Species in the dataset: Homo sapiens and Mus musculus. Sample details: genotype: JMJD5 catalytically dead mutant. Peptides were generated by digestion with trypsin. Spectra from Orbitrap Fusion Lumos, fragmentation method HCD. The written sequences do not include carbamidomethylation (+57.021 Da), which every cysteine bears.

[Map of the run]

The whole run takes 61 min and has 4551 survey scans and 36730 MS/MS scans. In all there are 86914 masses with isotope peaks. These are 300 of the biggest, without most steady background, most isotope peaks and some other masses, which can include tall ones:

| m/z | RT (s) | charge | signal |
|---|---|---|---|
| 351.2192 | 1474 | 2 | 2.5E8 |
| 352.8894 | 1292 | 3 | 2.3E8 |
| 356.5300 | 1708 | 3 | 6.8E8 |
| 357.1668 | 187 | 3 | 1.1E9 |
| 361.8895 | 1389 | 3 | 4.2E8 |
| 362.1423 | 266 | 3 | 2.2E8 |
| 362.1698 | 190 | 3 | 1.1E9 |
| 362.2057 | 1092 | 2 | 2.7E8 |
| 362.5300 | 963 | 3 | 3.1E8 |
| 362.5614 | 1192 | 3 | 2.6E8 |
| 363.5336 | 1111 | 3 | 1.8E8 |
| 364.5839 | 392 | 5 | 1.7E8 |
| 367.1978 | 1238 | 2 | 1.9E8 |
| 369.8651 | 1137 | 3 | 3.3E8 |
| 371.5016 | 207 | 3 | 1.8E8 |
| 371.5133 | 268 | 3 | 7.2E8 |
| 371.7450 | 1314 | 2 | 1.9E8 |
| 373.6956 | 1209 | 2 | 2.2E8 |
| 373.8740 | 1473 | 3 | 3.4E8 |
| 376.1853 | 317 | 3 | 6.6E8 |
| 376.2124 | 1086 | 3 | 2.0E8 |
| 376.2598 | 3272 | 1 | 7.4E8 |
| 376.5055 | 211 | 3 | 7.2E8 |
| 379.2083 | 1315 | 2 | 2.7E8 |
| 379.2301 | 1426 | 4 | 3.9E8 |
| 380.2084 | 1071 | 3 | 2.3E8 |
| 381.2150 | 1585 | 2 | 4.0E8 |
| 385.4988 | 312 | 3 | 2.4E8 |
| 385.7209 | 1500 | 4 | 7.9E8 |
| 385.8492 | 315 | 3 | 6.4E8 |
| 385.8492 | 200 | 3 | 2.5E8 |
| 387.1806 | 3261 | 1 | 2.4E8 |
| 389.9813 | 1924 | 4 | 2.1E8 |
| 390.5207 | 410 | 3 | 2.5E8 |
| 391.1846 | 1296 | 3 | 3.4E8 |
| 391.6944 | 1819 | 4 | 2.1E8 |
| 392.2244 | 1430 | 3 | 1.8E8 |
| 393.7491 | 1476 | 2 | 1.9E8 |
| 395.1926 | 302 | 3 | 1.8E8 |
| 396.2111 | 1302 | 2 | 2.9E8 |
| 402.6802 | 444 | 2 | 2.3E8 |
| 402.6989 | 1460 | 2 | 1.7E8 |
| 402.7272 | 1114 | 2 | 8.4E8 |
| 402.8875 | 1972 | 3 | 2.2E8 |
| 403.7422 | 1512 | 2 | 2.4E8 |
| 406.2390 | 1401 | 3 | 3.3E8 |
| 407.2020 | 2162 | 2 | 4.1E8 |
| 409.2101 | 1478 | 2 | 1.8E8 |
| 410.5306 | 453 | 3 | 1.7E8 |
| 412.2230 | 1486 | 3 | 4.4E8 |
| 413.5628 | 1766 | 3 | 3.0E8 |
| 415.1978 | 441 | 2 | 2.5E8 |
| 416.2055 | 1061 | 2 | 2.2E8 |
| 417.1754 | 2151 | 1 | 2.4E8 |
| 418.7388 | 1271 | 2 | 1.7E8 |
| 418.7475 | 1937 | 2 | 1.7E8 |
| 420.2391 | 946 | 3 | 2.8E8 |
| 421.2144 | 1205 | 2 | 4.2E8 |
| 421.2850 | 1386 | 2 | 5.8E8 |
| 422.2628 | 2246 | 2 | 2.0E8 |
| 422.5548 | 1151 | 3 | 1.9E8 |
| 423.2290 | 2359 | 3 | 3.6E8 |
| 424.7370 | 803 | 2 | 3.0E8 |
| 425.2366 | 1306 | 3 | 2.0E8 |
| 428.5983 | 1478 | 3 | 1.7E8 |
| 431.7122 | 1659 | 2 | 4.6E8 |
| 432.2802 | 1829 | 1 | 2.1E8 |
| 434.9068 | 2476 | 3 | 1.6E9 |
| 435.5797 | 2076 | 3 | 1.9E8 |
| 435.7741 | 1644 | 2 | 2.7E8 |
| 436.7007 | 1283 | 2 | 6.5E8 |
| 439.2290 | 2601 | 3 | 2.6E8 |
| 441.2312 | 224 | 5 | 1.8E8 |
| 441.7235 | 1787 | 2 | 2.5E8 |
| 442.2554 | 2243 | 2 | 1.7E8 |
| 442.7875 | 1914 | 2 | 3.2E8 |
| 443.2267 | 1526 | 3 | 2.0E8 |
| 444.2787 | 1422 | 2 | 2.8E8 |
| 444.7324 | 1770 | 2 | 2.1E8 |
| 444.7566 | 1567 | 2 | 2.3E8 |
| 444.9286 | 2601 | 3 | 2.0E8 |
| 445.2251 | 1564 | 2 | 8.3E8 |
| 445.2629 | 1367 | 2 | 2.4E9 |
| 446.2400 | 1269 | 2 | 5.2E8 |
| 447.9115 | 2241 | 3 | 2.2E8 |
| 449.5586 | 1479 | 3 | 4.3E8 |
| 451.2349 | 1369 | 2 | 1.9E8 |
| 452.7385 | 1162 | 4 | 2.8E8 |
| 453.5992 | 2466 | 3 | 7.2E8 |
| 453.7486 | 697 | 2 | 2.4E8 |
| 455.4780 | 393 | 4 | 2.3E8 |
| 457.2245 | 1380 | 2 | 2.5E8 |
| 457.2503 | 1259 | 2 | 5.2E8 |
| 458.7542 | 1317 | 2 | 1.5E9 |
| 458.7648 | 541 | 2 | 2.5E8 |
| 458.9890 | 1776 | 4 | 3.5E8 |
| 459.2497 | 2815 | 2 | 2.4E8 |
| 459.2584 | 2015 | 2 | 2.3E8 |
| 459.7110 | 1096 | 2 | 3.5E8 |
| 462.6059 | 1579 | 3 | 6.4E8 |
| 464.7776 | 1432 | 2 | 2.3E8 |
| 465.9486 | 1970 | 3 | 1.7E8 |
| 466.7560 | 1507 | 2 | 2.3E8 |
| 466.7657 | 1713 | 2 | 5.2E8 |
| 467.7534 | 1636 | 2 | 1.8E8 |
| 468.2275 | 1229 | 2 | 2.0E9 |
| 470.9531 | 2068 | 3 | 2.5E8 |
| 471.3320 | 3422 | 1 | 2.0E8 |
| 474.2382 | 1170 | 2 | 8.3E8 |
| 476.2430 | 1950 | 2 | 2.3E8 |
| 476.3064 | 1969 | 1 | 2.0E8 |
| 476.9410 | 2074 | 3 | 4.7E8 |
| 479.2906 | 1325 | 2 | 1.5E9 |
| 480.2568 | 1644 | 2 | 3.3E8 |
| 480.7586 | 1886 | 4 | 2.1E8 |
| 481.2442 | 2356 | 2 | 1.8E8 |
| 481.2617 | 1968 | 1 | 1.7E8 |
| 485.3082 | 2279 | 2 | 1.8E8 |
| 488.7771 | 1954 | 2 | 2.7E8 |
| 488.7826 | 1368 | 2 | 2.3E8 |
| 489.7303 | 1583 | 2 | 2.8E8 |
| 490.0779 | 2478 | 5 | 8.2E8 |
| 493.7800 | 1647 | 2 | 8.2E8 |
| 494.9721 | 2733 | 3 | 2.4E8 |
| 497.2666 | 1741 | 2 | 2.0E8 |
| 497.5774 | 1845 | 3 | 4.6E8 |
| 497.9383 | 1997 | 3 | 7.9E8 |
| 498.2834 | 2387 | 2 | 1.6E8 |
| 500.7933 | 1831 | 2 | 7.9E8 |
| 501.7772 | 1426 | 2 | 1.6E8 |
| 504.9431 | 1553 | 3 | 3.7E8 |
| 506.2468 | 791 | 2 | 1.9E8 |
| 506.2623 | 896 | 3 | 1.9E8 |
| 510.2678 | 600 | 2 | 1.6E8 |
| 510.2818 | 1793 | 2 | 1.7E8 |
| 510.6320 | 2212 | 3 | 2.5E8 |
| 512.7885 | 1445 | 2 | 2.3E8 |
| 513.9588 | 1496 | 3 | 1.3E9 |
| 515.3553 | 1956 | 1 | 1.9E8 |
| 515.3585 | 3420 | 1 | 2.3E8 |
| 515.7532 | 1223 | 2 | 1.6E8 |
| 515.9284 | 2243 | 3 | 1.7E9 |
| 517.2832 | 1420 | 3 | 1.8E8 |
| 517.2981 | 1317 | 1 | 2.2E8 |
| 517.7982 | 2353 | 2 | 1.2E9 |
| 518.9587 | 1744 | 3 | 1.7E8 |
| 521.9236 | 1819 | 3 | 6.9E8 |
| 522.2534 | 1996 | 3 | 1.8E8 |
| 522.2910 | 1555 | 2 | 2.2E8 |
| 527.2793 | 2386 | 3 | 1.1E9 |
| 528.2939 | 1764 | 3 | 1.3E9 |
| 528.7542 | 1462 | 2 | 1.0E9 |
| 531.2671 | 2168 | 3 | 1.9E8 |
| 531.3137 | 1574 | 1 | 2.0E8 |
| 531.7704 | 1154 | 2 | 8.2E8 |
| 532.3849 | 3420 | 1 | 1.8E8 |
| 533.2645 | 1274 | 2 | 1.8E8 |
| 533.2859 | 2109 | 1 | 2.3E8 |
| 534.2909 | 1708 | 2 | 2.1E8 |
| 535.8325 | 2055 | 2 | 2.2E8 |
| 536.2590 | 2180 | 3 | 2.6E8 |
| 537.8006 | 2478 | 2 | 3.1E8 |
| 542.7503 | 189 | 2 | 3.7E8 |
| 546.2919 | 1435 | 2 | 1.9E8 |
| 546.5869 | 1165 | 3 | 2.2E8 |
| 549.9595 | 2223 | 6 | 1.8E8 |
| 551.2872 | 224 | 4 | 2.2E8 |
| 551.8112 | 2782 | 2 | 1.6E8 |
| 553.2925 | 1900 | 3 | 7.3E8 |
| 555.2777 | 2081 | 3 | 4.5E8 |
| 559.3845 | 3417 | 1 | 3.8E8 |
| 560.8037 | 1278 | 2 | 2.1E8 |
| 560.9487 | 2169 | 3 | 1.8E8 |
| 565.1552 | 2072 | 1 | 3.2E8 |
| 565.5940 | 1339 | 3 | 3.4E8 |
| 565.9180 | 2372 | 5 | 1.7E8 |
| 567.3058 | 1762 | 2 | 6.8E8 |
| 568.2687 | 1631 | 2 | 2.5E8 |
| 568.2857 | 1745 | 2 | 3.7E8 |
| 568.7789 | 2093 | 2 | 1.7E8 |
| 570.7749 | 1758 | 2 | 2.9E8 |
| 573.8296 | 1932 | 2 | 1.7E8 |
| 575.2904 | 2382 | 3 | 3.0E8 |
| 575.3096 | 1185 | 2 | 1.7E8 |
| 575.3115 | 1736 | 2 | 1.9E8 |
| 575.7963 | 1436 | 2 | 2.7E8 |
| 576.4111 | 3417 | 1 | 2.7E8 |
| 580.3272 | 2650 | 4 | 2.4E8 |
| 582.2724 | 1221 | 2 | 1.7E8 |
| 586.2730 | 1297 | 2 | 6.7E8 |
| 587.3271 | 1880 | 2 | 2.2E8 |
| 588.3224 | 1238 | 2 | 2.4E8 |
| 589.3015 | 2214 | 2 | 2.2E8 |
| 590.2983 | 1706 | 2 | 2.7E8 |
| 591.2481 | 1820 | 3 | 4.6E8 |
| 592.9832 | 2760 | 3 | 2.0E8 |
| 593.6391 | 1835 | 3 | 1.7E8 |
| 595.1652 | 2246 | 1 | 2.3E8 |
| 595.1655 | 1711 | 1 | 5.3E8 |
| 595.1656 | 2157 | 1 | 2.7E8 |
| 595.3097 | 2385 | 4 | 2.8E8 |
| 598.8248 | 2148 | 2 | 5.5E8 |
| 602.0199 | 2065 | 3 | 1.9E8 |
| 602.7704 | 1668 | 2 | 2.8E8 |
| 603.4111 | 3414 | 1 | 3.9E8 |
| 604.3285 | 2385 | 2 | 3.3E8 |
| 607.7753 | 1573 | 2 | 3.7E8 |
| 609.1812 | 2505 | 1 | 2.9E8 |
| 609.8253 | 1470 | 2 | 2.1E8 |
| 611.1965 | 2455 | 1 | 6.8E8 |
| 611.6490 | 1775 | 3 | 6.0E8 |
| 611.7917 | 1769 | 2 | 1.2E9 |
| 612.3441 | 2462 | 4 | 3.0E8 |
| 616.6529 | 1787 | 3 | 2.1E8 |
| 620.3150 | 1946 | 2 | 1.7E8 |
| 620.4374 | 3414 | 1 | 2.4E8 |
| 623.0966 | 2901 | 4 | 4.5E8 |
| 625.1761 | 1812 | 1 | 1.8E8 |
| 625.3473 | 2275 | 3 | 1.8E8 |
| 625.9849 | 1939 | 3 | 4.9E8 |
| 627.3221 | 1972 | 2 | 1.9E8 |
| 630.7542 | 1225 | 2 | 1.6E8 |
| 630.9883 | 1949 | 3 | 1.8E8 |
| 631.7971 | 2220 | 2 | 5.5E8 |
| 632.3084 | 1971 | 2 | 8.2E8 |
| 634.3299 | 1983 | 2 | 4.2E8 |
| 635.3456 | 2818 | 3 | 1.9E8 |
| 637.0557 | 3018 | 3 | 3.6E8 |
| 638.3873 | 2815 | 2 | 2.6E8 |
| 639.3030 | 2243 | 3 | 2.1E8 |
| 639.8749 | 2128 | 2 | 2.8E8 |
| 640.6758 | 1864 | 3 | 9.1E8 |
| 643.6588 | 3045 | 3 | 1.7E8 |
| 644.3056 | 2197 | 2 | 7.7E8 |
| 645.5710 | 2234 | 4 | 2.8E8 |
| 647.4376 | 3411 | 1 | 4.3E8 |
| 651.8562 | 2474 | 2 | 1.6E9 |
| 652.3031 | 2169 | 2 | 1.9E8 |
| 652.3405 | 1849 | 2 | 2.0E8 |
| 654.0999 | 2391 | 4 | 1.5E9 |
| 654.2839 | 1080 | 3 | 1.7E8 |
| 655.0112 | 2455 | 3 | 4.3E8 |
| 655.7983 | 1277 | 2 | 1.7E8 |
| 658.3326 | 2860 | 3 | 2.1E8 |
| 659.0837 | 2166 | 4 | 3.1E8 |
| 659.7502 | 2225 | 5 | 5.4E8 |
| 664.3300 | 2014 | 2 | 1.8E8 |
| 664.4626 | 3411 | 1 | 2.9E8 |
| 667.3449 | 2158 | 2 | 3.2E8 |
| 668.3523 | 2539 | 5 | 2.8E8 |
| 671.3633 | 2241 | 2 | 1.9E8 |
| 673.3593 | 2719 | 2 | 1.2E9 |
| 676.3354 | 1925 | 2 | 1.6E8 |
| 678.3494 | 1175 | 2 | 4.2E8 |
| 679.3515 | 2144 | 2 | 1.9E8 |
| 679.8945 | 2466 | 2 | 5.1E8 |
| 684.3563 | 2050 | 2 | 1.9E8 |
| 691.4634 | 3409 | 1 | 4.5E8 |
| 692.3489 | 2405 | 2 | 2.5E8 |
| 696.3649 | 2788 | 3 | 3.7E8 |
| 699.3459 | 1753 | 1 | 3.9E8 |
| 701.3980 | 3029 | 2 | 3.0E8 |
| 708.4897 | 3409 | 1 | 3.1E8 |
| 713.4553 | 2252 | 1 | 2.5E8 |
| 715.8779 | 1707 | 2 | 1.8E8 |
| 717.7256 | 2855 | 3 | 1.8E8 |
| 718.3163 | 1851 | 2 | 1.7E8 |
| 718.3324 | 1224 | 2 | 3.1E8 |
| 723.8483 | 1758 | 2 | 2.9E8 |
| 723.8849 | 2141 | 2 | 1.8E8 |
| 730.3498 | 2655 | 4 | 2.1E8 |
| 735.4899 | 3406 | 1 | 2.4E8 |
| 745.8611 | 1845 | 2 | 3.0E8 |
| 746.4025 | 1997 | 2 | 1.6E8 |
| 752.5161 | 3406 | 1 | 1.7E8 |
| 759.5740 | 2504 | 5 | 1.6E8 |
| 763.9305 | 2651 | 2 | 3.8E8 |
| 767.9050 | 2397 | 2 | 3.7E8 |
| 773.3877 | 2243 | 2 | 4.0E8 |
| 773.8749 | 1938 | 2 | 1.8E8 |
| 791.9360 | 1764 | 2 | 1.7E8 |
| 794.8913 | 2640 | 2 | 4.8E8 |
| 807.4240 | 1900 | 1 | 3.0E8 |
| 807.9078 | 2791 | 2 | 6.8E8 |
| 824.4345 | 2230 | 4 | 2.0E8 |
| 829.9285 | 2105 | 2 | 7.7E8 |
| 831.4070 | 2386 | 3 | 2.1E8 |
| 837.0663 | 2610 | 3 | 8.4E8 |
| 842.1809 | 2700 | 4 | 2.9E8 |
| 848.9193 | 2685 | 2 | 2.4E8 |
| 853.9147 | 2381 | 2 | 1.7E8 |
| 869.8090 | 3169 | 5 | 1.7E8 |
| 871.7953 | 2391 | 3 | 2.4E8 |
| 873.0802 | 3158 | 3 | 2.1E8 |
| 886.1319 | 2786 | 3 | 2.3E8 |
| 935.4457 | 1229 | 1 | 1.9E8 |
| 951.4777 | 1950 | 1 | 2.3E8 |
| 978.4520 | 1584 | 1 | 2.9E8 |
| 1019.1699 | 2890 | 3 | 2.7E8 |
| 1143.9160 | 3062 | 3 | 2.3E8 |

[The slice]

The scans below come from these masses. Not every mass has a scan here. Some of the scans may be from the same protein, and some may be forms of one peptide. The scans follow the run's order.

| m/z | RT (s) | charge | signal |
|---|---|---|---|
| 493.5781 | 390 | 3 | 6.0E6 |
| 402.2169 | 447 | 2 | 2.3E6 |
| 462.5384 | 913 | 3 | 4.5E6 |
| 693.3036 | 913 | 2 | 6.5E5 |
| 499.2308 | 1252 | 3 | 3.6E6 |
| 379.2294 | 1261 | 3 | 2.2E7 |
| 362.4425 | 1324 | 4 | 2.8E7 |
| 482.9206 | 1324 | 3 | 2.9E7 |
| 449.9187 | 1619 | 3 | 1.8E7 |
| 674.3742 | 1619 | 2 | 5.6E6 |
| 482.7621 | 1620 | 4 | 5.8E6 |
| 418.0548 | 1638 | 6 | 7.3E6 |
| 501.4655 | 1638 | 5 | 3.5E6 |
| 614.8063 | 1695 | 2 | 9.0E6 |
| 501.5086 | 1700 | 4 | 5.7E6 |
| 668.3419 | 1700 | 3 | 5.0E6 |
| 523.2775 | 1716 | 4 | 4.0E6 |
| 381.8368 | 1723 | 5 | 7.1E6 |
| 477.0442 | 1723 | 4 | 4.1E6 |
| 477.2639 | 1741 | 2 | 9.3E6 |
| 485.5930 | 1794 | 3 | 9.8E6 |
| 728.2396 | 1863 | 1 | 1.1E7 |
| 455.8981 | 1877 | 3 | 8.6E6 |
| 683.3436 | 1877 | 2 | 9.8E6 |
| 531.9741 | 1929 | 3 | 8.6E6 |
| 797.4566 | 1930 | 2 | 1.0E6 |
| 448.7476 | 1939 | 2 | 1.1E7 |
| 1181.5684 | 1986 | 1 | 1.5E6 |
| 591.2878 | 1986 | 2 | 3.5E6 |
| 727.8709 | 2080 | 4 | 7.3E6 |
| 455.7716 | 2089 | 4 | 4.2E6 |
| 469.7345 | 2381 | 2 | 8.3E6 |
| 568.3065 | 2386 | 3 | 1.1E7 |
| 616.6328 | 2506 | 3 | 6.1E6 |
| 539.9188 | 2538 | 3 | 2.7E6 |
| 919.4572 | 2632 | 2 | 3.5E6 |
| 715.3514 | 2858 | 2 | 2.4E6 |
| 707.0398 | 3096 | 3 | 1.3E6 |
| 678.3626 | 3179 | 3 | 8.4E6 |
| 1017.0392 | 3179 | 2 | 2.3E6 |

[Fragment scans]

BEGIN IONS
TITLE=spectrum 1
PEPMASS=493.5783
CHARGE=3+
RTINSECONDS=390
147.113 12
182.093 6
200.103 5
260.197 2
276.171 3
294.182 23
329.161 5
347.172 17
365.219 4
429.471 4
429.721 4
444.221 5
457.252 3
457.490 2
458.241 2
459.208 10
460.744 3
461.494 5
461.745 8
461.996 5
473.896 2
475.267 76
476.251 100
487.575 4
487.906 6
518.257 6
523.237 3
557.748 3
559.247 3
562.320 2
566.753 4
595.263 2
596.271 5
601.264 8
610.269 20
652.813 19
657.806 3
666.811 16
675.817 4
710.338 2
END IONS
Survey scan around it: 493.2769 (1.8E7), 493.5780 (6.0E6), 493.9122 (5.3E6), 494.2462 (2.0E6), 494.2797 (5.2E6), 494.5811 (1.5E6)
Peptide call: RGTEDRSDQSSLK - 99%
Labelled peaks: y1 (147.11), y2 (260.20), y5 (562.32), y8 2+ (460.74), y9 2+ (518.26), b4 (444.22), b5 (559.25), b8 2+ (459.21), b9 2+ (523.24), b10 2+ (566.75), b11 2+ (610.27), b12 2+ (666.81), y12-H2O 2+ (652.81), b10-H2O 2+ (557.75), b11-H2O 2+ (601.26), b12-H2O 2+ (657.81), prec-H2O 3+ (487.58), prec-NH3 3+ (487.91)

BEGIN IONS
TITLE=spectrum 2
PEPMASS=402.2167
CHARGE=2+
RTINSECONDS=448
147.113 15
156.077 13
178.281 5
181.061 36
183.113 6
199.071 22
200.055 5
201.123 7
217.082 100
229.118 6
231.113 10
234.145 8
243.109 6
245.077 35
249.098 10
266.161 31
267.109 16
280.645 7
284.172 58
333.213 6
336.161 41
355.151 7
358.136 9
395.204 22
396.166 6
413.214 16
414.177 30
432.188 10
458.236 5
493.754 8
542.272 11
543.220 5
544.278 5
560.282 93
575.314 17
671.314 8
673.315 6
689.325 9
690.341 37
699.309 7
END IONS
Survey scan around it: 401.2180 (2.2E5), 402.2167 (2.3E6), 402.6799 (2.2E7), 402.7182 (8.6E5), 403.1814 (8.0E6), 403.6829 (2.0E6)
Peptide call: LDNQVSK - 90%
Labelled peaks: y1 (147.11), y2 (234.15), y3 (333.21), y5 (575.31), y6 (690.34), b2 (229.12), y6-NH3 (673.32), a2 (201.12)

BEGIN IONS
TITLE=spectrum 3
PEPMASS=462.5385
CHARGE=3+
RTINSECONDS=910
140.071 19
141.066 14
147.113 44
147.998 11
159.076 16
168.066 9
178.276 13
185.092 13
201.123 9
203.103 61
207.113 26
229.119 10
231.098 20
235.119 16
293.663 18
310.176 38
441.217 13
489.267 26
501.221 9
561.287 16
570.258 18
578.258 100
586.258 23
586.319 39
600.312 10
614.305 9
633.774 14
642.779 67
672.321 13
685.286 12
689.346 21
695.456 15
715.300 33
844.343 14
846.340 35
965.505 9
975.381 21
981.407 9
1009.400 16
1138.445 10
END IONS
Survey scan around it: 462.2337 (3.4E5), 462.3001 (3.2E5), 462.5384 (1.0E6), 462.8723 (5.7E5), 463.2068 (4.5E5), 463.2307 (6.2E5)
Peptide call: TEARNEDEMYK - 99%
Labelled peaks: y1 (147.11), y2 (310.18), y3 (441.22), y4 (570.26), y5 (685.29), y9 2+ (578.26), y10 2+ (642.78), b2 (231.10), y10-H2O 2+ (633.77), a2 (203.10)

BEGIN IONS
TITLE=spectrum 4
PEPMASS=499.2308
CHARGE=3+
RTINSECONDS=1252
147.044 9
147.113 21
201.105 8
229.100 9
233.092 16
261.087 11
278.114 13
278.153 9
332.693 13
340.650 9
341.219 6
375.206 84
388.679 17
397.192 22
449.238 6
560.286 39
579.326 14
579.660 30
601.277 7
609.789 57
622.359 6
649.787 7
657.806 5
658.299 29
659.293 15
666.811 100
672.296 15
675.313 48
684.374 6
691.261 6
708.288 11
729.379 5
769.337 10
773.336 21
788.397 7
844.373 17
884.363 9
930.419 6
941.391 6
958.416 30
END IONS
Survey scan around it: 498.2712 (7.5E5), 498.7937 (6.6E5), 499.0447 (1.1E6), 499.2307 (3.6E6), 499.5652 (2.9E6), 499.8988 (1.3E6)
Peptide call: YNNRCLDGQPMK - 99%
Labelled peaks: y1 (147.11), y2 (278.15), y3 (375.21), y5 (560.29), y6 (675.31), y7 (788.40), y10 2+ (609.79), y11 2+ (666.81), b2 (278.11), b5 (708.29), y8-H2O (930.42), y10-NH3 2+ (601.28), y11-H2O 2+ (657.81), b2-NH3 (261.09), b5-NH3 (691.26), int. PM-CO (201.11), int. PM (229.10)

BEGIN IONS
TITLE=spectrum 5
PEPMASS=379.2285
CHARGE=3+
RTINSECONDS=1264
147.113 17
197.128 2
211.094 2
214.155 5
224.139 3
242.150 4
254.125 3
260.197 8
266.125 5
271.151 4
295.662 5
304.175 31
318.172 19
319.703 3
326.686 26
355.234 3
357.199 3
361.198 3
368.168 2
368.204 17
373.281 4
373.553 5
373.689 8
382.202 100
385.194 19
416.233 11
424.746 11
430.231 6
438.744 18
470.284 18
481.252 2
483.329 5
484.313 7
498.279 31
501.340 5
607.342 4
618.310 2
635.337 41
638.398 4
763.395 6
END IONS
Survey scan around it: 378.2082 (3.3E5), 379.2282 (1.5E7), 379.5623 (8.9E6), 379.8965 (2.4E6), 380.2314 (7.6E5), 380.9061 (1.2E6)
Peptide call: NRNLHQLLK - 99%
Labelled peaks: y1 (147.11), y2 (260.20), y3 (373.28), y4 (501.34), y5 (638.40), y5 2+ (319.70), b2 (271.15), b3 (385.19), b4 (498.28), b5 (635.34), b5 2+ (318.17), b6 (763.40), b6 2+ (382.20), b7 2+ (438.74), y4-H2O (483.33), y4-NH3 (484.31), b2-NH3 (254.13), b3-NH3 (368.17), b4-NH3 (481.25), b5-NH3 (618.31), b6-NH3 2+ (373.69), b7-NH3 2+ (430.23), a3 (357.20), a4 (470.28), a5 (607.34), prec-NH3 3+ (373.55), int. QL-CO (214.16), int. QL (242.15), int. HQ (266.13), int. QLL (355.23)

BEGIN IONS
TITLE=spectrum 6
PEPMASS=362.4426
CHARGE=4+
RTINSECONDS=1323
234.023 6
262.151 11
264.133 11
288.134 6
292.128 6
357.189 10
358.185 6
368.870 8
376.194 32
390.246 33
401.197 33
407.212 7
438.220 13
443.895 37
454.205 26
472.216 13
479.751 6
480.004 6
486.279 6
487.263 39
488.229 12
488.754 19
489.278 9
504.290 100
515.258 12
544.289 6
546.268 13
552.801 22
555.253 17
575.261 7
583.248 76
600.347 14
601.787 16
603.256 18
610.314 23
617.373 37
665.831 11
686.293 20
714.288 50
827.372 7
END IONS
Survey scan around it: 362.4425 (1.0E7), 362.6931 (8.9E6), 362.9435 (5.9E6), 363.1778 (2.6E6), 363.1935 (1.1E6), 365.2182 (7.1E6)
Peptide call: VQDAREMLNSRK - 90%
Labelled peaks: y3 (390.25), y4 (504.29), y5 (617.37), y9 2+ (552.80), y9 3+ (368.87), y10 2+ (610.31), y10 3+ (407.21), y4-H2O (486.28), y4-NH3 (487.26), y5-NH3 (600.35), y9-NH3 2+ (544.29), y11-NH3 2+ (665.83), prec-NH3 4+ (358.19), int. ARE (357.19), int. DARE (472.22), int. AREM (488.23)

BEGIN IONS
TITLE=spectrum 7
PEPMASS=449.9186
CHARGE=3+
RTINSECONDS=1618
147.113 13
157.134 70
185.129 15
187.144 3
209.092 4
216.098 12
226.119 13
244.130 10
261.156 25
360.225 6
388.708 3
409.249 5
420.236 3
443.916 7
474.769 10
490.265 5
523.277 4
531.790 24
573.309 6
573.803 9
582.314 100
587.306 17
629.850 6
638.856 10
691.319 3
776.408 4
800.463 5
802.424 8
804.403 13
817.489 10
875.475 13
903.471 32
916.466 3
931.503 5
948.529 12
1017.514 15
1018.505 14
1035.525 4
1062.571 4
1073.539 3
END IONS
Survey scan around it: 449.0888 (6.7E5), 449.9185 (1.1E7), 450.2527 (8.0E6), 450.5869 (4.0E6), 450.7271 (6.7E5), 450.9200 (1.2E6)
Peptide call: ALTNMSRTLVNK - 99%
Labelled peaks: y1 (147.11), y2 (261.16), y3 (360.23), y7 (817.49), y7 2+ (409.25), y8 (948.53), y8 2+ (474.77), y9 (1062.57), y9 2+ (531.79), y10 2+ (582.31), y11 2+ (638.86), b2 (185.13), y2-NH3 (244.13), y7-NH3 (800.46), y8-NH3 (931.50), y9-NH3 2+ (523.28), y10-H2O 2+ (573.31), y10-NH3 2+ (573.80), y11-H2O 2+ (629.85), a2 (157.13), prec-H2O 3+ (443.92), int. TN (216.10)

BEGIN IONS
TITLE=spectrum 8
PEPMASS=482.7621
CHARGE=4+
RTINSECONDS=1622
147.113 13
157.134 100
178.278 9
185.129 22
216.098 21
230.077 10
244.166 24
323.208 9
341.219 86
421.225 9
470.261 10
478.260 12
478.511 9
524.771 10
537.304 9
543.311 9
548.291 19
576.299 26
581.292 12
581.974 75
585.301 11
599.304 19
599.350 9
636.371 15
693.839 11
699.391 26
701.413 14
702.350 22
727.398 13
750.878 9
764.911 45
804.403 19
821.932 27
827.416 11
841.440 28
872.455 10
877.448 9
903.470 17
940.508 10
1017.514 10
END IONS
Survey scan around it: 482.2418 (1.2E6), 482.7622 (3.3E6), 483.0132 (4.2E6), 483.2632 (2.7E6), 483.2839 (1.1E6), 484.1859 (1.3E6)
Against scan 7, the neutral mass is about 580.29 Da heavier. Shared peaks include scan 7's b2 and y1. Shifted by that mass, divided by the ion's charge: that scan's y2 to 841.44 (y7 here), y3 to 940.51 (y8 here), y7 2+ to 699.39 (y12 2+ here), y8 2+ to 764.91 (y13 2+ here), y9 2+ to 821.93 (y14 2+ here).
Peptide call: ALTNMSRTLVNKEEPPK - 99%
Labelled peaks: y1 (147.11), y2 (244.17), y3 (341.22), y4 (470.26), y5 (599.30), y6 (727.40), y7 (841.44), y7 2+ (421.23), y8 (940.51), y12 2+ (699.39), y13 2+ (764.91), y14 2+ (821.93), y14 3+ (548.29), y15 2+ (872.46), y15 3+ (581.97), b2 (185.13), y3-H2O (323.21), y5-H2O (581.29), a2 (157.13), prec-H2O 4+ (478.26), prec-NH3 4+ (478.51), int. TN (216.10)

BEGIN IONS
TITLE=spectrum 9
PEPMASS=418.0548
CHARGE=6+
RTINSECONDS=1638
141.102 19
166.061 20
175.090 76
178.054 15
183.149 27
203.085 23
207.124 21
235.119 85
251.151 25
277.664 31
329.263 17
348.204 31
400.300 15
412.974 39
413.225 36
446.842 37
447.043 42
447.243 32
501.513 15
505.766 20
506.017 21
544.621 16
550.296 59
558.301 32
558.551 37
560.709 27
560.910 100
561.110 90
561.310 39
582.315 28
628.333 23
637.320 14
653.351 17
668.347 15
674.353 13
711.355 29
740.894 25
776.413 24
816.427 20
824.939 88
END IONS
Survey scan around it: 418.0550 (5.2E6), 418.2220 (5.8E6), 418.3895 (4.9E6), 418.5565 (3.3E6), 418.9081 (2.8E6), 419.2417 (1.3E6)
Peptide call: AMAPLHPHPAGMRINVVNNHQAK - 90%
Labelled peaks: y6 (711.36), y14 2+ (776.41), y15 2+ (824.94), y15 3+ (550.30), y17 3+ (628.33), b2 (203.09), b14 2+ (740.89), b19 3+ (674.35), y15-NH3 2+ (816.43), a2 (175.09), int. PLH (348.20), int. MAPL (413.23), int. PLHPH (582.32)

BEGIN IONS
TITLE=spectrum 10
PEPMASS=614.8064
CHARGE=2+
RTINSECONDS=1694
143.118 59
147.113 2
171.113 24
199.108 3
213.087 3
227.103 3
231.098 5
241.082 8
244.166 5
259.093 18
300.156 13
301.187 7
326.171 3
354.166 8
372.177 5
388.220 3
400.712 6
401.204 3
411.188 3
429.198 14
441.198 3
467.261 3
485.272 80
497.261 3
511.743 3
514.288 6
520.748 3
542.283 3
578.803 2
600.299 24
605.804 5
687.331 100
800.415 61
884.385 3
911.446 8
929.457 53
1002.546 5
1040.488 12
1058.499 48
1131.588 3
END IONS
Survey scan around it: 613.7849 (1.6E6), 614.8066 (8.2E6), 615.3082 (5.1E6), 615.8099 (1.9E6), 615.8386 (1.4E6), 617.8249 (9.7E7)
Peptide call: GIEELSDPSGPK - 99%
Labelled peaks: y1 (147.11), y2 (244.17), y3 (301.19), y4 (388.22), y5 (485.27), y6 (600.30), y7 (687.33), y8 (800.42), y8 2+ (400.71), y9 (929.46), y10 (1058.50), b2 (171.11), b3 (300.16), b4 (429.20), b5 (542.28), y5-H2O (467.26), y9-H2O (911.45), y10-H2O (1040.49), y10-H2O 2+ (520.75), b4-H2O (411.19), a2 (143.12), a4 (401.20), a5 (514.29), prec-H2O 2+ (605.80), int. DP (213.09), int. EE-CO (231.10), int. EE-H2O (241.08), int. EE (259.09), int. IEE-H2O (354.17), int. IEE (372.18)

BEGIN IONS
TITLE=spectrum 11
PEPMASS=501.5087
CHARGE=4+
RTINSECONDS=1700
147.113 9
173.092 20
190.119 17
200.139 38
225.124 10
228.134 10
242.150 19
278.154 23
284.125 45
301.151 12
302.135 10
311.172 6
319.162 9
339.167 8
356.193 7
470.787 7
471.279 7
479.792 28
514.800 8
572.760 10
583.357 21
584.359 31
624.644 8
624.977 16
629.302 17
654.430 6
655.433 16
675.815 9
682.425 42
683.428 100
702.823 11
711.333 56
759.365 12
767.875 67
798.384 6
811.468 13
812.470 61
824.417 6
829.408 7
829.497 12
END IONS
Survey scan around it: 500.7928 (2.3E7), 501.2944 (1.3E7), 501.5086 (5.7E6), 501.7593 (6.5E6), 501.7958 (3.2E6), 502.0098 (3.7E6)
Peptide call: LQNIIASRATQYNHDMK - 90%
Labelled peaks: y1 (147.11), y2 (278.15), y11 2+ (675.82), y12 2+ (711.33), y13 2+ (767.88), y14 2+ (824.42), b2 (242.15), b3 (356.19), y12-NH3 2+ (702.82), y13-NH3 2+ (759.37), b2-NH3 (225.12), b3-NH3 (339.17), int. ATQ (301.15)

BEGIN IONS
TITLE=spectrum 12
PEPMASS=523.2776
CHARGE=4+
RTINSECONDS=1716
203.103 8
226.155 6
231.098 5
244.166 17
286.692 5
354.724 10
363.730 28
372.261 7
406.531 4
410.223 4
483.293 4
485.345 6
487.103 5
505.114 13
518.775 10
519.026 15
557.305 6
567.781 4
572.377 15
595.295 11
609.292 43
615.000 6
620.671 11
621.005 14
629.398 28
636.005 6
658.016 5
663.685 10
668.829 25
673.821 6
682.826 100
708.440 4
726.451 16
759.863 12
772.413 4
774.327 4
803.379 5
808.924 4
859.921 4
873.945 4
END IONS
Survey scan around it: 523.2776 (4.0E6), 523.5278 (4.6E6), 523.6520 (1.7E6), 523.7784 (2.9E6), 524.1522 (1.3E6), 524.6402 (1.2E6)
Peptide call: TEEERESRSLFPGSLKPK - 99%
Labelled peaks: y2 (244.17), y3 (372.26), y4 (485.35), y5 (572.38), y5 2+ (286.69), y6 (629.40), y7 (726.45), y7 2+ (363.73), y16 3+ (620.67), y17 3+ (663.69), b2 (231.10), b6 (774.33), b10 2+ (609.29), b10 3+ (406.53), b11 2+ (682.83), b13 2+ (759.86), b14 2+ (803.38), b15 2+ (859.92), y2-H2O (226.16), y7-H2O (708.44), y7-H2O 2+ (354.72), b11-H2O 2+ (673.82), a2 (203.10), prec-H2O 4+ (518.78), prec-NH3 4+ (519.03), int. PGSLK (483.29), y16 3+ iso1 (621.01)

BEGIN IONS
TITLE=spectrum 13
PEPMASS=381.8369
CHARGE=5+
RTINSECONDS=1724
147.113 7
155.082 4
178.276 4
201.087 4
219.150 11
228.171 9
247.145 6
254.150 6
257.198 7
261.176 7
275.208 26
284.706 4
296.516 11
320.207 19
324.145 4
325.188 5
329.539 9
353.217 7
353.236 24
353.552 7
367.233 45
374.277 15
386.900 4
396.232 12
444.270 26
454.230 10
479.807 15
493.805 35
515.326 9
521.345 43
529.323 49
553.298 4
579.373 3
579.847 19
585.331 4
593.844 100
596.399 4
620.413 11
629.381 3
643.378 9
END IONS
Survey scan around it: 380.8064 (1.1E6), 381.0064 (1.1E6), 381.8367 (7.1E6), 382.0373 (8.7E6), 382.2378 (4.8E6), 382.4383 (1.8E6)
Peptide call: RARLVHPGVAEVVFVKK - 99%
Labelled peaks: y1 (147.11), y2 (275.21), y3 (374.28), y4 (521.35), y4 2+ (261.18), y5 (620.41), b5 (596.40), b6 2+ (367.23), b8 2+ (444.27), b8 3+ (296.52), b9 2+ (493.81), b9 3+ (329.54), b10 2+ (529.32), b10 3+ (353.22), b11 2+ (593.84), b11 3+ (396.23), b12 2+ (643.38), y2-H2O (257.20), b5-NH3 (579.37), b11-NH3 2+ (585.33), int. PG (155.08), int. AE (201.09), int. VF-CO (219.15), int. VK (228.17), int. VF (247.15), int. PGV (254.15), int. PGVA (325.19), int. PGVAE (454.23), int. PGVAEV (553.30), b10 3+ iso1 (353.55)

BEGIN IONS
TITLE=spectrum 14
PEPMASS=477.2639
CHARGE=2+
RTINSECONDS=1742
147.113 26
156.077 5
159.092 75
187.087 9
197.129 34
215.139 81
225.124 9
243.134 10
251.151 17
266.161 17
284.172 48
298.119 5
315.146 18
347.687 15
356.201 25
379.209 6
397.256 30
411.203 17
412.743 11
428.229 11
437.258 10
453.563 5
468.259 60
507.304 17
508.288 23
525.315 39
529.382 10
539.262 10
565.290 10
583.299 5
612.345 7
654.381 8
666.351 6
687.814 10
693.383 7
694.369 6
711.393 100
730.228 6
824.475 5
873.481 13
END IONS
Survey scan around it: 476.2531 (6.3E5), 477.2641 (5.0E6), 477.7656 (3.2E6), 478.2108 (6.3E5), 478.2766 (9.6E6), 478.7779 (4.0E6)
Peptide call: ELWQIHK - 99%
Labelled peaks: y1 (147.11), y2 (284.17), y3 (397.26), y4 (525.32), y5 (711.39), y5 2+ (356.20), y6 (824.48), y6 2+ (412.74), b2 (243.13), y2-H2O (266.16), y4-H2O (507.30), y4-NH3 (508.29), y5-NH3 (694.37), y5-NH3 2+ (347.69), b2-H2O (225.12), b3-H2O (411.20), b4-H2O (539.26), a2 (215.14), prec-H2O 2+ (468.26), int. IH (251.15), int. WQ (315.15), int. QIH (379.21), int. LWQ (428.23), int. WQIH (565.29), immonium W (159.09)

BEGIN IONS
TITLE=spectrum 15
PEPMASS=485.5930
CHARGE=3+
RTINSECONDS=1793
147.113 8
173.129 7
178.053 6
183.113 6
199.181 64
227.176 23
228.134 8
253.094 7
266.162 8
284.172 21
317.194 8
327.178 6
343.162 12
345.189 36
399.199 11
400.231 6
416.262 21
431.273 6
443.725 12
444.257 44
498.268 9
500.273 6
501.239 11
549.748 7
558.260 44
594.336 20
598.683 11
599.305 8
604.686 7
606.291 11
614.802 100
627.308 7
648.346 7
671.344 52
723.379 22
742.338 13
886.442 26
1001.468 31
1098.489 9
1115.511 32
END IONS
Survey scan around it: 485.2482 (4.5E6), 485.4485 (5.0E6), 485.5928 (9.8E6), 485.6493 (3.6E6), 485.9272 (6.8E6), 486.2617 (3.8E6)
Peptide call: ILLNDYEYRQK - 99%
Labelled peaks: y1 (147.11), y3 (431.27), y4 (594.34), y5 (723.38), y6 (886.44), y6 2+ (443.73), y7 (1001.47), y7 2+ (501.24), y8 (1115.51), y8 2+ (558.26), y9 2+ (614.80), y10 2+ (671.34), b2 (227.18), y8-NH3 (1098.49), y8-NH3 2+ (549.75), y9-NH3 2+ (606.29), a2 (199.18), int. LN (228.13), int. LND (343.16)
Probable second peptide in the scan: RSTVFGTLHVAHSSSLDEVDHK [z=5] - y2 (284.17), b3 (345.19), y3 (399.20), b4 (444.26), y4 (498.27), y5 (627.31), b6 (648.35), y6 (742.34)

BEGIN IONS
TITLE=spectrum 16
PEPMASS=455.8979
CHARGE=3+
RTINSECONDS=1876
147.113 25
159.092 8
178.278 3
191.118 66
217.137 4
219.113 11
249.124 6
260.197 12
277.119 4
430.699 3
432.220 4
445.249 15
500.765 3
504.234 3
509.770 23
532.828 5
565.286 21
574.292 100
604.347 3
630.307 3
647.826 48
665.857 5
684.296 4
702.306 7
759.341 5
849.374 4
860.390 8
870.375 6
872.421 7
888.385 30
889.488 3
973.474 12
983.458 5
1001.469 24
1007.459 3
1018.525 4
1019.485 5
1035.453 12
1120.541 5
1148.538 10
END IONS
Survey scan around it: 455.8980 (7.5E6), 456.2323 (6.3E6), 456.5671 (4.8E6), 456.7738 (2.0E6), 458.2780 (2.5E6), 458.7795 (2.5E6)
Peptide call: AFEEERASWLK - 99%
Labelled peaks: y1 (147.11), y2 (260.20), y5 (604.35), y7 (889.49), y7 2+ (445.25), y8 (1018.53), y8 2+ (509.77), y9 2+ (574.29), y10 2+ (647.83), y10 3+ (432.22), b2 (219.11), y8-H2O 2+ (500.77), y9-H2O 2+ (565.29), a2 (191.12), int. FE-CO (249.12), int. FE (277.12), immonium W (159.09)

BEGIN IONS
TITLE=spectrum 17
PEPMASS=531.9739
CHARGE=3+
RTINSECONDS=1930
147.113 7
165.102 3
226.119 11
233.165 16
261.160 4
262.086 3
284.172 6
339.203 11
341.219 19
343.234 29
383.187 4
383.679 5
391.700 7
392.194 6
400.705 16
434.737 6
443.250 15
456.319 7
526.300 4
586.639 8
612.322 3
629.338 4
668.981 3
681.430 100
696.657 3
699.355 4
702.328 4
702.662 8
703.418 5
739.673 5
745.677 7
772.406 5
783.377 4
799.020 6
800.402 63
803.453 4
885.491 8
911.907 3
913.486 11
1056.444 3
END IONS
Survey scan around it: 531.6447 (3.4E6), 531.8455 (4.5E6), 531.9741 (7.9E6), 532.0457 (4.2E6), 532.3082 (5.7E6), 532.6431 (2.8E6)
Peptide call: TSGRLNNGIPQIPVK - 99%
Labelled peaks: y1 (147.11), y3 (343.23), y4 (456.32), y6 (681.43), y6 2+ (341.22), y13 2+ (703.42), b6 (629.34), b8 (800.40), b8 2+ (400.71), b9 (913.49), b8-NH3 (783.38), b8-H2O 2+ (391.70), b8-NH3 2+ (392.19), a8 (772.41), a9 (885.49), prec-NH3 3+ (526.30), int. PQ (226.12), int. IPQ (339.20)

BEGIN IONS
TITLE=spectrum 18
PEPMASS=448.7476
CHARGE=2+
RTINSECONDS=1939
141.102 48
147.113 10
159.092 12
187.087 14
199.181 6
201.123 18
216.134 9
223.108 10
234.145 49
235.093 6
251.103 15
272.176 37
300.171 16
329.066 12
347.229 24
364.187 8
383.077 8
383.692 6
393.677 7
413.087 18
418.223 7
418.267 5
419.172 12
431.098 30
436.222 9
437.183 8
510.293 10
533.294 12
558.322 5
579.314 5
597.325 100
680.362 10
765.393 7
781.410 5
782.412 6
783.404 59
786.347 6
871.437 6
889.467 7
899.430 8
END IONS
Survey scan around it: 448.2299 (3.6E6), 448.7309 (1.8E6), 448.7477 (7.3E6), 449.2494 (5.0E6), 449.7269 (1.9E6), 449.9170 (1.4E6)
Peptide call: LWSYISK - 99%
Labelled peaks: y1 (147.11), y2 (234.15), y3 (347.23), y4 (510.29), y5 (597.33), y6 (783.40), b2 (300.17), y2-H2O (216.13), y5-H2O (579.31), y6-H2O (765.39), y6-NH3 2+ (383.69), a2 (272.18), int. IS (201.12), int. SY-CO (223.11), int. SY (251.10), int. SYI (364.19), int. WSY-H2O (419.17), int. WSY (437.18), immonium W (159.09)

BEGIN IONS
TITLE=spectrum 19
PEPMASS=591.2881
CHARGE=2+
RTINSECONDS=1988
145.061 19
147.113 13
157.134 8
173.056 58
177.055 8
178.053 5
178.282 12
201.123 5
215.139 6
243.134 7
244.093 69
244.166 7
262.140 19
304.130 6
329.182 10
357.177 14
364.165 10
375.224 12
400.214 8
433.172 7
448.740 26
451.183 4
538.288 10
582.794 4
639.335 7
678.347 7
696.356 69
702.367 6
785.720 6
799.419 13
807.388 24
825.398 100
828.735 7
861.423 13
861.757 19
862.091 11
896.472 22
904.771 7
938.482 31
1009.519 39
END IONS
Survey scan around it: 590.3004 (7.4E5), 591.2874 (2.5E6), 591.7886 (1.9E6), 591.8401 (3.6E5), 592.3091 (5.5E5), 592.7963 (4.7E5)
Peptide call: [+43.0058]-EAIEGTYIDK - 90%
Labelled peaks: y1 (147.11), y2 (262.14), y3 (375.22), y4 (538.29), y5 (639.34), y6 (696.36), y7 (825.40), y8 (938.48), y9 (1009.52), b1 (173.06), b2 (244.09), b3 (357.18), y6-H2O (678.35), y7-H2O (807.39), a1 (145.06), a3 (329.18), int. IE-CO (215.14), int. IE (243.13), int. EGTY (451.18)

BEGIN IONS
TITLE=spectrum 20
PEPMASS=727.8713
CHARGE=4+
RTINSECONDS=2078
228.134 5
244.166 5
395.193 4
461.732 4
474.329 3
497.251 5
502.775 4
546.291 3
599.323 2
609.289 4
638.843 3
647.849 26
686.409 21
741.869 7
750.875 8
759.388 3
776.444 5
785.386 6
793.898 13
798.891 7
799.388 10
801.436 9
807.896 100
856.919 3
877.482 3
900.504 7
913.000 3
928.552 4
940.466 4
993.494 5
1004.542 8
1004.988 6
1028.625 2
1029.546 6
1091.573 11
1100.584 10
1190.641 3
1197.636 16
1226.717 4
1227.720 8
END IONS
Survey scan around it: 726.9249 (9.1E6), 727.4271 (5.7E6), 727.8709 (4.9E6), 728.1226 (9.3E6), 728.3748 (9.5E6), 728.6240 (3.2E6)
Peptide call: ESELPRRVNSASSSNPPAEVDPDTILK - 90%
Labelled peaks: y4 (474.33), y6 (686.41), y7 (801.44), y8 (900.50), y9 (1029.55), y10 (1100.58), y11 (1197.64), y11 2+ (599.32), y12 2+ (647.85), b14 2+ (750.88), b15 2+ (807.90), b18 2+ (940.47), b19 2+ (1004.99), y12-H2O 2+ (638.84), b14-H2O 2+ (741.87), b15-H2O 2+ (798.89), b15-NH3 2+ (799.39), int. PPAE (395.19), int. PPAEVD (609.29)

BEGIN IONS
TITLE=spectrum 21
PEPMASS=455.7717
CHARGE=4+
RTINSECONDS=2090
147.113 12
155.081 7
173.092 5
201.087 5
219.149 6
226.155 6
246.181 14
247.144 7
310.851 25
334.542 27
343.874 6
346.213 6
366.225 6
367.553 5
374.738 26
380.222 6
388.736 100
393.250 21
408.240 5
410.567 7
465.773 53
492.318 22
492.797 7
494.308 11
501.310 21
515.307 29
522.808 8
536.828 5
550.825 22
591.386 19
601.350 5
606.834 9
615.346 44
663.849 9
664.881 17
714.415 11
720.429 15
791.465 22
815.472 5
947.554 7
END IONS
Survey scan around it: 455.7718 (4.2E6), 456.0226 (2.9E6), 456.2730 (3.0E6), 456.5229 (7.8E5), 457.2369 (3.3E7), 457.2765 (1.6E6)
Peptide call: [+43.0058]-RARLVHPGVAEVVFVK - 40%; something else - 60%
Labelled peaks: y1 (147.11), y2 (246.18), y3 (393.25), y4 (492.32), y5 (591.39), y6 (720.43), y7 (791.47), y9 (947.55), y10 2+ (522.81), b6 2+ (388.74), b8 2+ (465.77), b8 3+ (310.85), b9 2+ (515.31), b9 3+ (343.87), b10 2+ (550.83), b10 3+ (367.55), b11 2+ (615.35), b11 3+ (410.57), b12 2+ (664.88), b13 2+ (714.42), b6-NH3 2+ (380.22), b11-NH3 2+ (606.83), int. PG (155.08), int. AE-CO (173.09), int. AE (201.09), int. VF-CO (219.15), int. VF (247.14), int. VVF (346.21)

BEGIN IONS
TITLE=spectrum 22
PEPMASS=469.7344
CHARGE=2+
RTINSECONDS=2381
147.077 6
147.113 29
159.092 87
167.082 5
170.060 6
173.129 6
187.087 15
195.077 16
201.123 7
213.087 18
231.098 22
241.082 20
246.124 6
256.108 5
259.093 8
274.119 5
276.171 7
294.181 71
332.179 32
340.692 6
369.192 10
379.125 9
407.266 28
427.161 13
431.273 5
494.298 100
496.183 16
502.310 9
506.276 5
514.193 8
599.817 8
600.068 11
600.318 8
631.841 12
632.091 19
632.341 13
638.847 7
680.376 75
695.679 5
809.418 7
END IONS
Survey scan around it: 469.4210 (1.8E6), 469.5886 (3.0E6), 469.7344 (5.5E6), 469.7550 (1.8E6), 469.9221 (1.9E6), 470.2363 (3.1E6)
Peptide call: EEWSLFK - 99%
Labelled peaks: y1 (147.11), y2 (294.18), y3 (407.27), y4 (494.30), y5 (680.38), y5 2+ (340.69), y6 (809.42), b2 (259.09), y2-H2O (276.17), y5-NH3 2+ (332.18), b2-H2O (241.08), b3-H2O (427.16), b4-H2O (514.19), a2 (231.10), int. SL-CO (173.13), int. SL (201.12), int. WS-CO (246.12), int. WS-H2O (256.11), int. WS (274.12), immonium W (159.09)

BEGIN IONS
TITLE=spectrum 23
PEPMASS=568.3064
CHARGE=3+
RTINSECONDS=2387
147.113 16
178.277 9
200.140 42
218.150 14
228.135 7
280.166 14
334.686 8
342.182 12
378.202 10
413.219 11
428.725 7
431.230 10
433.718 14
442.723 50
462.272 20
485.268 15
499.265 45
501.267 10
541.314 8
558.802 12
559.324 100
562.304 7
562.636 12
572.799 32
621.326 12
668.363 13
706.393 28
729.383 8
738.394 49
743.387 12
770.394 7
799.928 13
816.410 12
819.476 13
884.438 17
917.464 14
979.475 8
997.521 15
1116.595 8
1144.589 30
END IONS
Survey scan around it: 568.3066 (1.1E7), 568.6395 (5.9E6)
Peptide call: NLFRHSELFPPFAK - 99%
Labelled peaks: y1 (147.11), y2 (218.15), y4 (462.27), y5 (559.32), y5 2+ (280.17), y6 (706.39), y7 (819.48), y12 2+ (738.39), b2 (228.14), b5 (668.36), b5 2+ (334.69), b6 2+ (378.20), b7 (884.44), b7 2+ (442.72), b8 (997.52), b8 2+ (499.27), b9 (1144.59), b9 2+ (572.80), b10 2+ (621.33), b12 2+ (743.39), y12-H2O 2+ (729.38), b7-H2O 2+ (433.72), b13-NH3 2+ (770.39), a2 (200.14), a9 (1116.60), prec-H2O 3+ (562.30), prec-NH3 3+ (562.64), int. FPP (342.18), int. PPFA (413.22)

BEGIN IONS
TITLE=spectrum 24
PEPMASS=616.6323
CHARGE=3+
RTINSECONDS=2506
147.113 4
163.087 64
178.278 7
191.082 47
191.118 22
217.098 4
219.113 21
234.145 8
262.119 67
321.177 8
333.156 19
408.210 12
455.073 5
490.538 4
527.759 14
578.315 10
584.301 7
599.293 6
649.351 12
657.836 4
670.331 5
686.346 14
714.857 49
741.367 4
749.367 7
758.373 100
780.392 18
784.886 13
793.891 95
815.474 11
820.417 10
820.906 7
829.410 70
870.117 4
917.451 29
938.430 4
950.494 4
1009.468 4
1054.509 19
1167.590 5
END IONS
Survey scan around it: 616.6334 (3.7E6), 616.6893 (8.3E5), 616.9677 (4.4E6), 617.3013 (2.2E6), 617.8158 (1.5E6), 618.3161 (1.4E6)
Peptide call: [+43.0058]-FAASGGFLHHMAGLSSSK - 90%
Labelled peaks: y1 (147.11), y2 (234.15), y3 (321.18), y4 (408.21), y6 (578.32), y7 (649.35), y8 (780.39), y9 (917.45), y10 (1054.51), y10 2+ (527.76), y11 (1167.59), y11 2+ (584.30), y12 2+ (657.84), y13 2+ (686.35), y14 2+ (714.86), y15 2+ (758.37), y16 2+ (793.89), y17 2+ (829.41), b1 (191.08), b2 (262.12), b3 (333.16), y15-H2O 2+ (749.37), y16-H2O 2+ (784.89), a1 (163.09)

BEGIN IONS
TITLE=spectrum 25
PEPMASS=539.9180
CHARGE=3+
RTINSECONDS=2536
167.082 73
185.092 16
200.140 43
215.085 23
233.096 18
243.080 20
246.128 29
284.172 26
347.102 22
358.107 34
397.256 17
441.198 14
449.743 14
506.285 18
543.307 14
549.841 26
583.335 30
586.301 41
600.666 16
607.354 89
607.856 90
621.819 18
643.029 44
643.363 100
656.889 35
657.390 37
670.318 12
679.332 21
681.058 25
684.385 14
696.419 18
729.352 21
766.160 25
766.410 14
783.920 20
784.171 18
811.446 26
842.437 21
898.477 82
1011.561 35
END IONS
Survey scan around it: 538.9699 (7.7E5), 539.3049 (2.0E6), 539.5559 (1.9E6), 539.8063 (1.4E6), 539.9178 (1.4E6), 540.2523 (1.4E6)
Peptide call: EMDACLSDIWLHK - 99%
Labelled peaks: y2 (284.17), y3 (397.26), y4 (583.34), y5 (696.42), y6 (811.45), y7 (898.48), y7 2+ (449.74), y8 (1011.56), y8 2+ (506.29), y9 2+ (586.30), y10 2+ (621.82), y11 2+ (679.33), b2-H2O (243.08), b3-H2O (358.11), a2 (233.10), int. DAC (347.10)

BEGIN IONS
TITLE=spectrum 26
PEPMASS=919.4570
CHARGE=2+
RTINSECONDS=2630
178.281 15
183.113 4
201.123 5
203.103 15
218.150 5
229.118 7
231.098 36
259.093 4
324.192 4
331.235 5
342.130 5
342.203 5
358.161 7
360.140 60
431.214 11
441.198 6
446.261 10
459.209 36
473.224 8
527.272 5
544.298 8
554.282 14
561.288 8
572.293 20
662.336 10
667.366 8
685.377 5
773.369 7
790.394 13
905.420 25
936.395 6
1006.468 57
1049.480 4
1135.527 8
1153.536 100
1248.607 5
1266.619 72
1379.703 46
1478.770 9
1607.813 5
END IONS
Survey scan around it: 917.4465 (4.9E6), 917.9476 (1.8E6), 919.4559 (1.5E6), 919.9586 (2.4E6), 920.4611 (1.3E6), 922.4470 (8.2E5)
Peptide call: TEEVLLFTDQTDDLAK - 99%
Labelled peaks: y2 (218.15), y3 (331.24), y4 (446.26), y5 (561.29), y6 (662.34), y7 (790.39), y8 (905.42), y9 (1006.47), y10 (1153.54), y11 (1266.62), y12 (1379.70), y13 (1478.77), y14 (1607.81), b2 (231.10), b3 (360.14), b4 (459.21), b5 (572.29), b6 (685.38), y2-NH3 (201.12), y7-NH3 (773.37), y10-H2O (1135.53), y11-H2O (1248.61), b3-H2O (342.13), b4-H2O (441.20), b5-H2O (554.28), b6-H2O (667.37), a2 (203.10), a4 (431.21), a5 (544.30), int. EV (229.12), int. EE (259.09), int. EVL-H2O (324.19), int. EVL (342.20), int. EEV (358.16)

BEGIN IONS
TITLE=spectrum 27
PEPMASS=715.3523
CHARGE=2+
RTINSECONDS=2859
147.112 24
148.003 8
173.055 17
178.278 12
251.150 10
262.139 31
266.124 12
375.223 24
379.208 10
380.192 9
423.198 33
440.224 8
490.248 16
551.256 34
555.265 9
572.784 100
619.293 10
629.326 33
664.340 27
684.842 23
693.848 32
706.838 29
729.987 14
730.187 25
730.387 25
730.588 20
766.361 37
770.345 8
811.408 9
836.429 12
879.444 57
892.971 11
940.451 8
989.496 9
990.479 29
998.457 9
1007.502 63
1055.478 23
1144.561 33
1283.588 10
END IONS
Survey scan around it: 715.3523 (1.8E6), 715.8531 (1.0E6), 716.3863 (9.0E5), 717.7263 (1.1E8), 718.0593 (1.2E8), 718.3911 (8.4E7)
Peptide call: [+43.0058]-EIHQIFEDLDK - 90%
Labelled peaks: y1 (147.11), y2 (262.14), y3 (375.22), y4 (490.25), y5 (619.29), y6 (766.36), y7 (879.44), y7 2+ (440.22), y8 (1007.50), y9 (1144.56), y9 2+ (572.78), y10 2+ (629.33), b1 (173.06), b3 (423.20), b4 (551.26), b5 (664.34), b6 (811.41), b7 (940.45), b8 (1055.48), b10 (1283.59), y8-H2O (989.50), y8-NH3 (990.48), prec-NH3 2+ (706.84), int. IH (251.15), int. HQ (266.12), int. IHQ (379.21)

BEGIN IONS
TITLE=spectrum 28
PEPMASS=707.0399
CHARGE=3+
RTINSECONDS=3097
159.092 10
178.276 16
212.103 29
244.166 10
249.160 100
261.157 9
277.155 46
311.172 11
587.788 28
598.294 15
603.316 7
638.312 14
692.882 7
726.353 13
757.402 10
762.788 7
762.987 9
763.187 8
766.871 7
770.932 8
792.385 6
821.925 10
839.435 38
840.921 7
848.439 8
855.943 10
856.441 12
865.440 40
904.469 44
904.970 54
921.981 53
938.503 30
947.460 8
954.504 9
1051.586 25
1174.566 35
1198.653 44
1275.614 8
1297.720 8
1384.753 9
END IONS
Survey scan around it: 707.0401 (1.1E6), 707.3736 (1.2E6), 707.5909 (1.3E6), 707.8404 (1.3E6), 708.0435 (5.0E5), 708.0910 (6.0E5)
Peptide call: YIISEESVFLVLQHAEGGK - 99%
Labelled peaks: y3 (261.16), y6 (598.29), y7 (726.35), y8 (839.44), y9 (938.50), y10 (1051.59), y11 (1198.65), y12 (1297.72), y13 (1384.75), y13 2+ (692.88), y14 2+ (757.40), y15 2+ (821.93), y16 2+ (865.44), y17 2+ (921.98), b2 (277.16), a2 (249.16)

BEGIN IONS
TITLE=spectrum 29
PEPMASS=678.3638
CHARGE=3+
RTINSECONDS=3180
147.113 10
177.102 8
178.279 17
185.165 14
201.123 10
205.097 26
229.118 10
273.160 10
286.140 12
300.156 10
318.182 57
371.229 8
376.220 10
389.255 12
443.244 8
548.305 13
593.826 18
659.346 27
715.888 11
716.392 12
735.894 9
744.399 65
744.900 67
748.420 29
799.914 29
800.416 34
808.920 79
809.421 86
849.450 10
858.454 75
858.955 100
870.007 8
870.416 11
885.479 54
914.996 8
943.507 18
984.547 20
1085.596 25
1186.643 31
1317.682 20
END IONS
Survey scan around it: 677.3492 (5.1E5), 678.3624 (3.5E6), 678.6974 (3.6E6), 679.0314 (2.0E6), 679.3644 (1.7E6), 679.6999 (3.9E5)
Peptide call: FGIVEGLMTTVH[+15.9949]AITATQK - 99%
Labelled peaks: y1 (147.11), y3 (376.22), y5 (548.31), y8 (885.48), y8 2+ (443.24), y9 (984.55), y10 (1085.60), y11 (1186.64), y11 2+ (593.83), y12 (1317.68), y12 2+ (659.35), y13 2+ (715.89), y14 2+ (744.40), y15 2+ (808.92), y16 2+ (858.45), y17 2+ (915.00), y18 2+ (943.51), b2 (205.10), b3 (318.18), b7 (716.39), y15-H2O 2+ (799.91), y16-H2O 2+ (849.45), a2 (177.10), int. TV (201.12), int. VE (229.12), int. VEG (286.14), int. EGL (300.16), y14 2+ iso1 (744.90), y15-H2O 2+ iso1 (800.42), y15 2+ iso1 (809.42), y16 2+ iso1 (858.96)

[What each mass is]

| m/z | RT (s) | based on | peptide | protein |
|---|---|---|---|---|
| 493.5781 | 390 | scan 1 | RGTEDRSDQSSLK | YTHDC2 |
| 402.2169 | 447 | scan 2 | LDNQVSK | SSX2IP |
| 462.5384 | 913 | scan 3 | TEARNEDEMYK | SSX2IP |
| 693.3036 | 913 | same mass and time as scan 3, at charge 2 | TEARNEDEMYK | SSX2IP |
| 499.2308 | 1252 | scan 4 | YNNRCLDGQPMK | POLDIP3 |
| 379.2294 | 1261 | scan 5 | NRNLHQLLK | SSX2IP |
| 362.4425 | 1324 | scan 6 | VQDAREMLNSRK | POLDIP3 |
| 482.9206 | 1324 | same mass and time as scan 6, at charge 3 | VQDAREMLNSRK | POLDIP3 |
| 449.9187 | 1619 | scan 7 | ALTNMSRTLVNK | POLDIP3 |
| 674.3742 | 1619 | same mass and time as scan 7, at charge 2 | ALTNMSRTLVNK | POLDIP3 |
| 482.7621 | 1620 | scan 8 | ALTNMSRTLVNKEEPPK | POLDIP3 |
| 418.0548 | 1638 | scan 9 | AMAPLHPHPAGMRINVVNNHQAK | POLDIP3 |
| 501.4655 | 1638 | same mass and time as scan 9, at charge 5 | AMAPLHPHPAGMRINVVNNHQAK | POLDIP3 |
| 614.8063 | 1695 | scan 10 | GIEELSDPSGPK | RPS6KC1 |
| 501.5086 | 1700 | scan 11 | LQNIIASRATQYNHDMK | SSX2IP |
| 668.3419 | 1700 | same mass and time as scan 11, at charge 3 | LQNIIASRATQYNHDMK | SSX2IP |
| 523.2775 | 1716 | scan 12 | TEEERESRSLFPGSLKPK | RPS6KC1 |
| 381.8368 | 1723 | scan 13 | RARLVHPGVAEVVFVKK | POLDIP3 |
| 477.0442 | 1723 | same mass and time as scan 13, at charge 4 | RARLVHPGVAEVVFVKK | POLDIP3 |
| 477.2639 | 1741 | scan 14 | ELWQIHK | RPS6KC1 |
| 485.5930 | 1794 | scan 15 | ILLNDYEYRQK | SSX2IP |
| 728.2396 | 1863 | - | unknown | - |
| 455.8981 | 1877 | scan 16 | AFEEERASWLK | SSX2IP |
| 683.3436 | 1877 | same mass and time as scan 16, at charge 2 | AFEEERASWLK | SSX2IP |
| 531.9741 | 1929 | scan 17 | TSGRLNNGIPQIPVK | YTHDC2 |
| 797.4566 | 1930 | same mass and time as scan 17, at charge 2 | TSGRLNNGIPQIPVK | YTHDC2 |
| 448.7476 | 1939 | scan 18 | LWSYISK | RPS6KC1 |
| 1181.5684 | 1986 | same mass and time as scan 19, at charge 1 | [+43.0058]-EAIEGTYIDK | RPS11 |
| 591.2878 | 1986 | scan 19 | [+43.0058]-EAIEGTYIDK | RPS11 |
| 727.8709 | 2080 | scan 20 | ESELPRRVNSASSSNPPAEVDPDTILK | POLDIP3 |
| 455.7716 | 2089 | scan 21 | [+43.0058]-RARLVHPGVAEVVFVK (only a guess) | POLDIP3, if the peptide is right |
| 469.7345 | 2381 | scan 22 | EEWSLFK | SSX2IP |
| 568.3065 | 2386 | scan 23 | NLFRHSELFPPFAK | RPS6KC1 |
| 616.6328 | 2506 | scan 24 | [+43.0058]-FAASGGFLHHMAGLSSSK | POLDIP3 |
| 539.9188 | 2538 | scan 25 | EMDACLSDIWLHK | YTHDC2 |
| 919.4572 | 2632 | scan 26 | TEEVLLFTDQTDDLAK | RPS6KC1 |
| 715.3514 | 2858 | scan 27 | [+43.0058]-EIHQIFEDLDK | RPS6KC1 |
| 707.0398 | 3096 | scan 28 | YIISEESVFLVLQHAEGGK | RPS6KC1 |
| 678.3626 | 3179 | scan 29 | FGIVEGLMTTVH[+15.9949]AITATQK | GAPDH |
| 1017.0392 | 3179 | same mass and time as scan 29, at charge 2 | FGIVEGLMTTVH[+15.9949]AITATQK | GAPDH |

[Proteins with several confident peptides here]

- Scans 1, 17 and 25: 3 peptides of 3'-5' RNA helicase YTHDC2 (YTHDC2, Q9H6S0). These scans cover residues 166-180, 468-480 and 1242-1254 of its 1430 residues.
- Scans 2, 3, 5, 11, 15, 16 and 22: 7 peptides of Afadin- and alpha-actinin-binding protein (SSX2IP, Q9Y2D8). These scans cover residues 166-174, 183-199, 247-268, 356-362, 434-440 and 466-476 of its 614 residues.
- Scans 4, 6, 7, 8, 9, 13, 20 and 24: 8 peptides of Polymerase delta-interacting protein 3 (POLDIP3, Q9BY77). These scans cover residues 91-102, 156-178, 201-218, 249-265, 308-324, 334-345 and 374-400 of its 421 residues. Scan 21 may belong here too.
- Scans 10, 12, 14, 18, 23, 26, 27 and 28: 8 peptides of Ribosomal protein S6 kinase delta-1 (RPS6KC1, Q96S38). These scans cover residues 63-83, 216-233, 393-418, 748-759, 840-855 and 881-891 of its 1066 residues.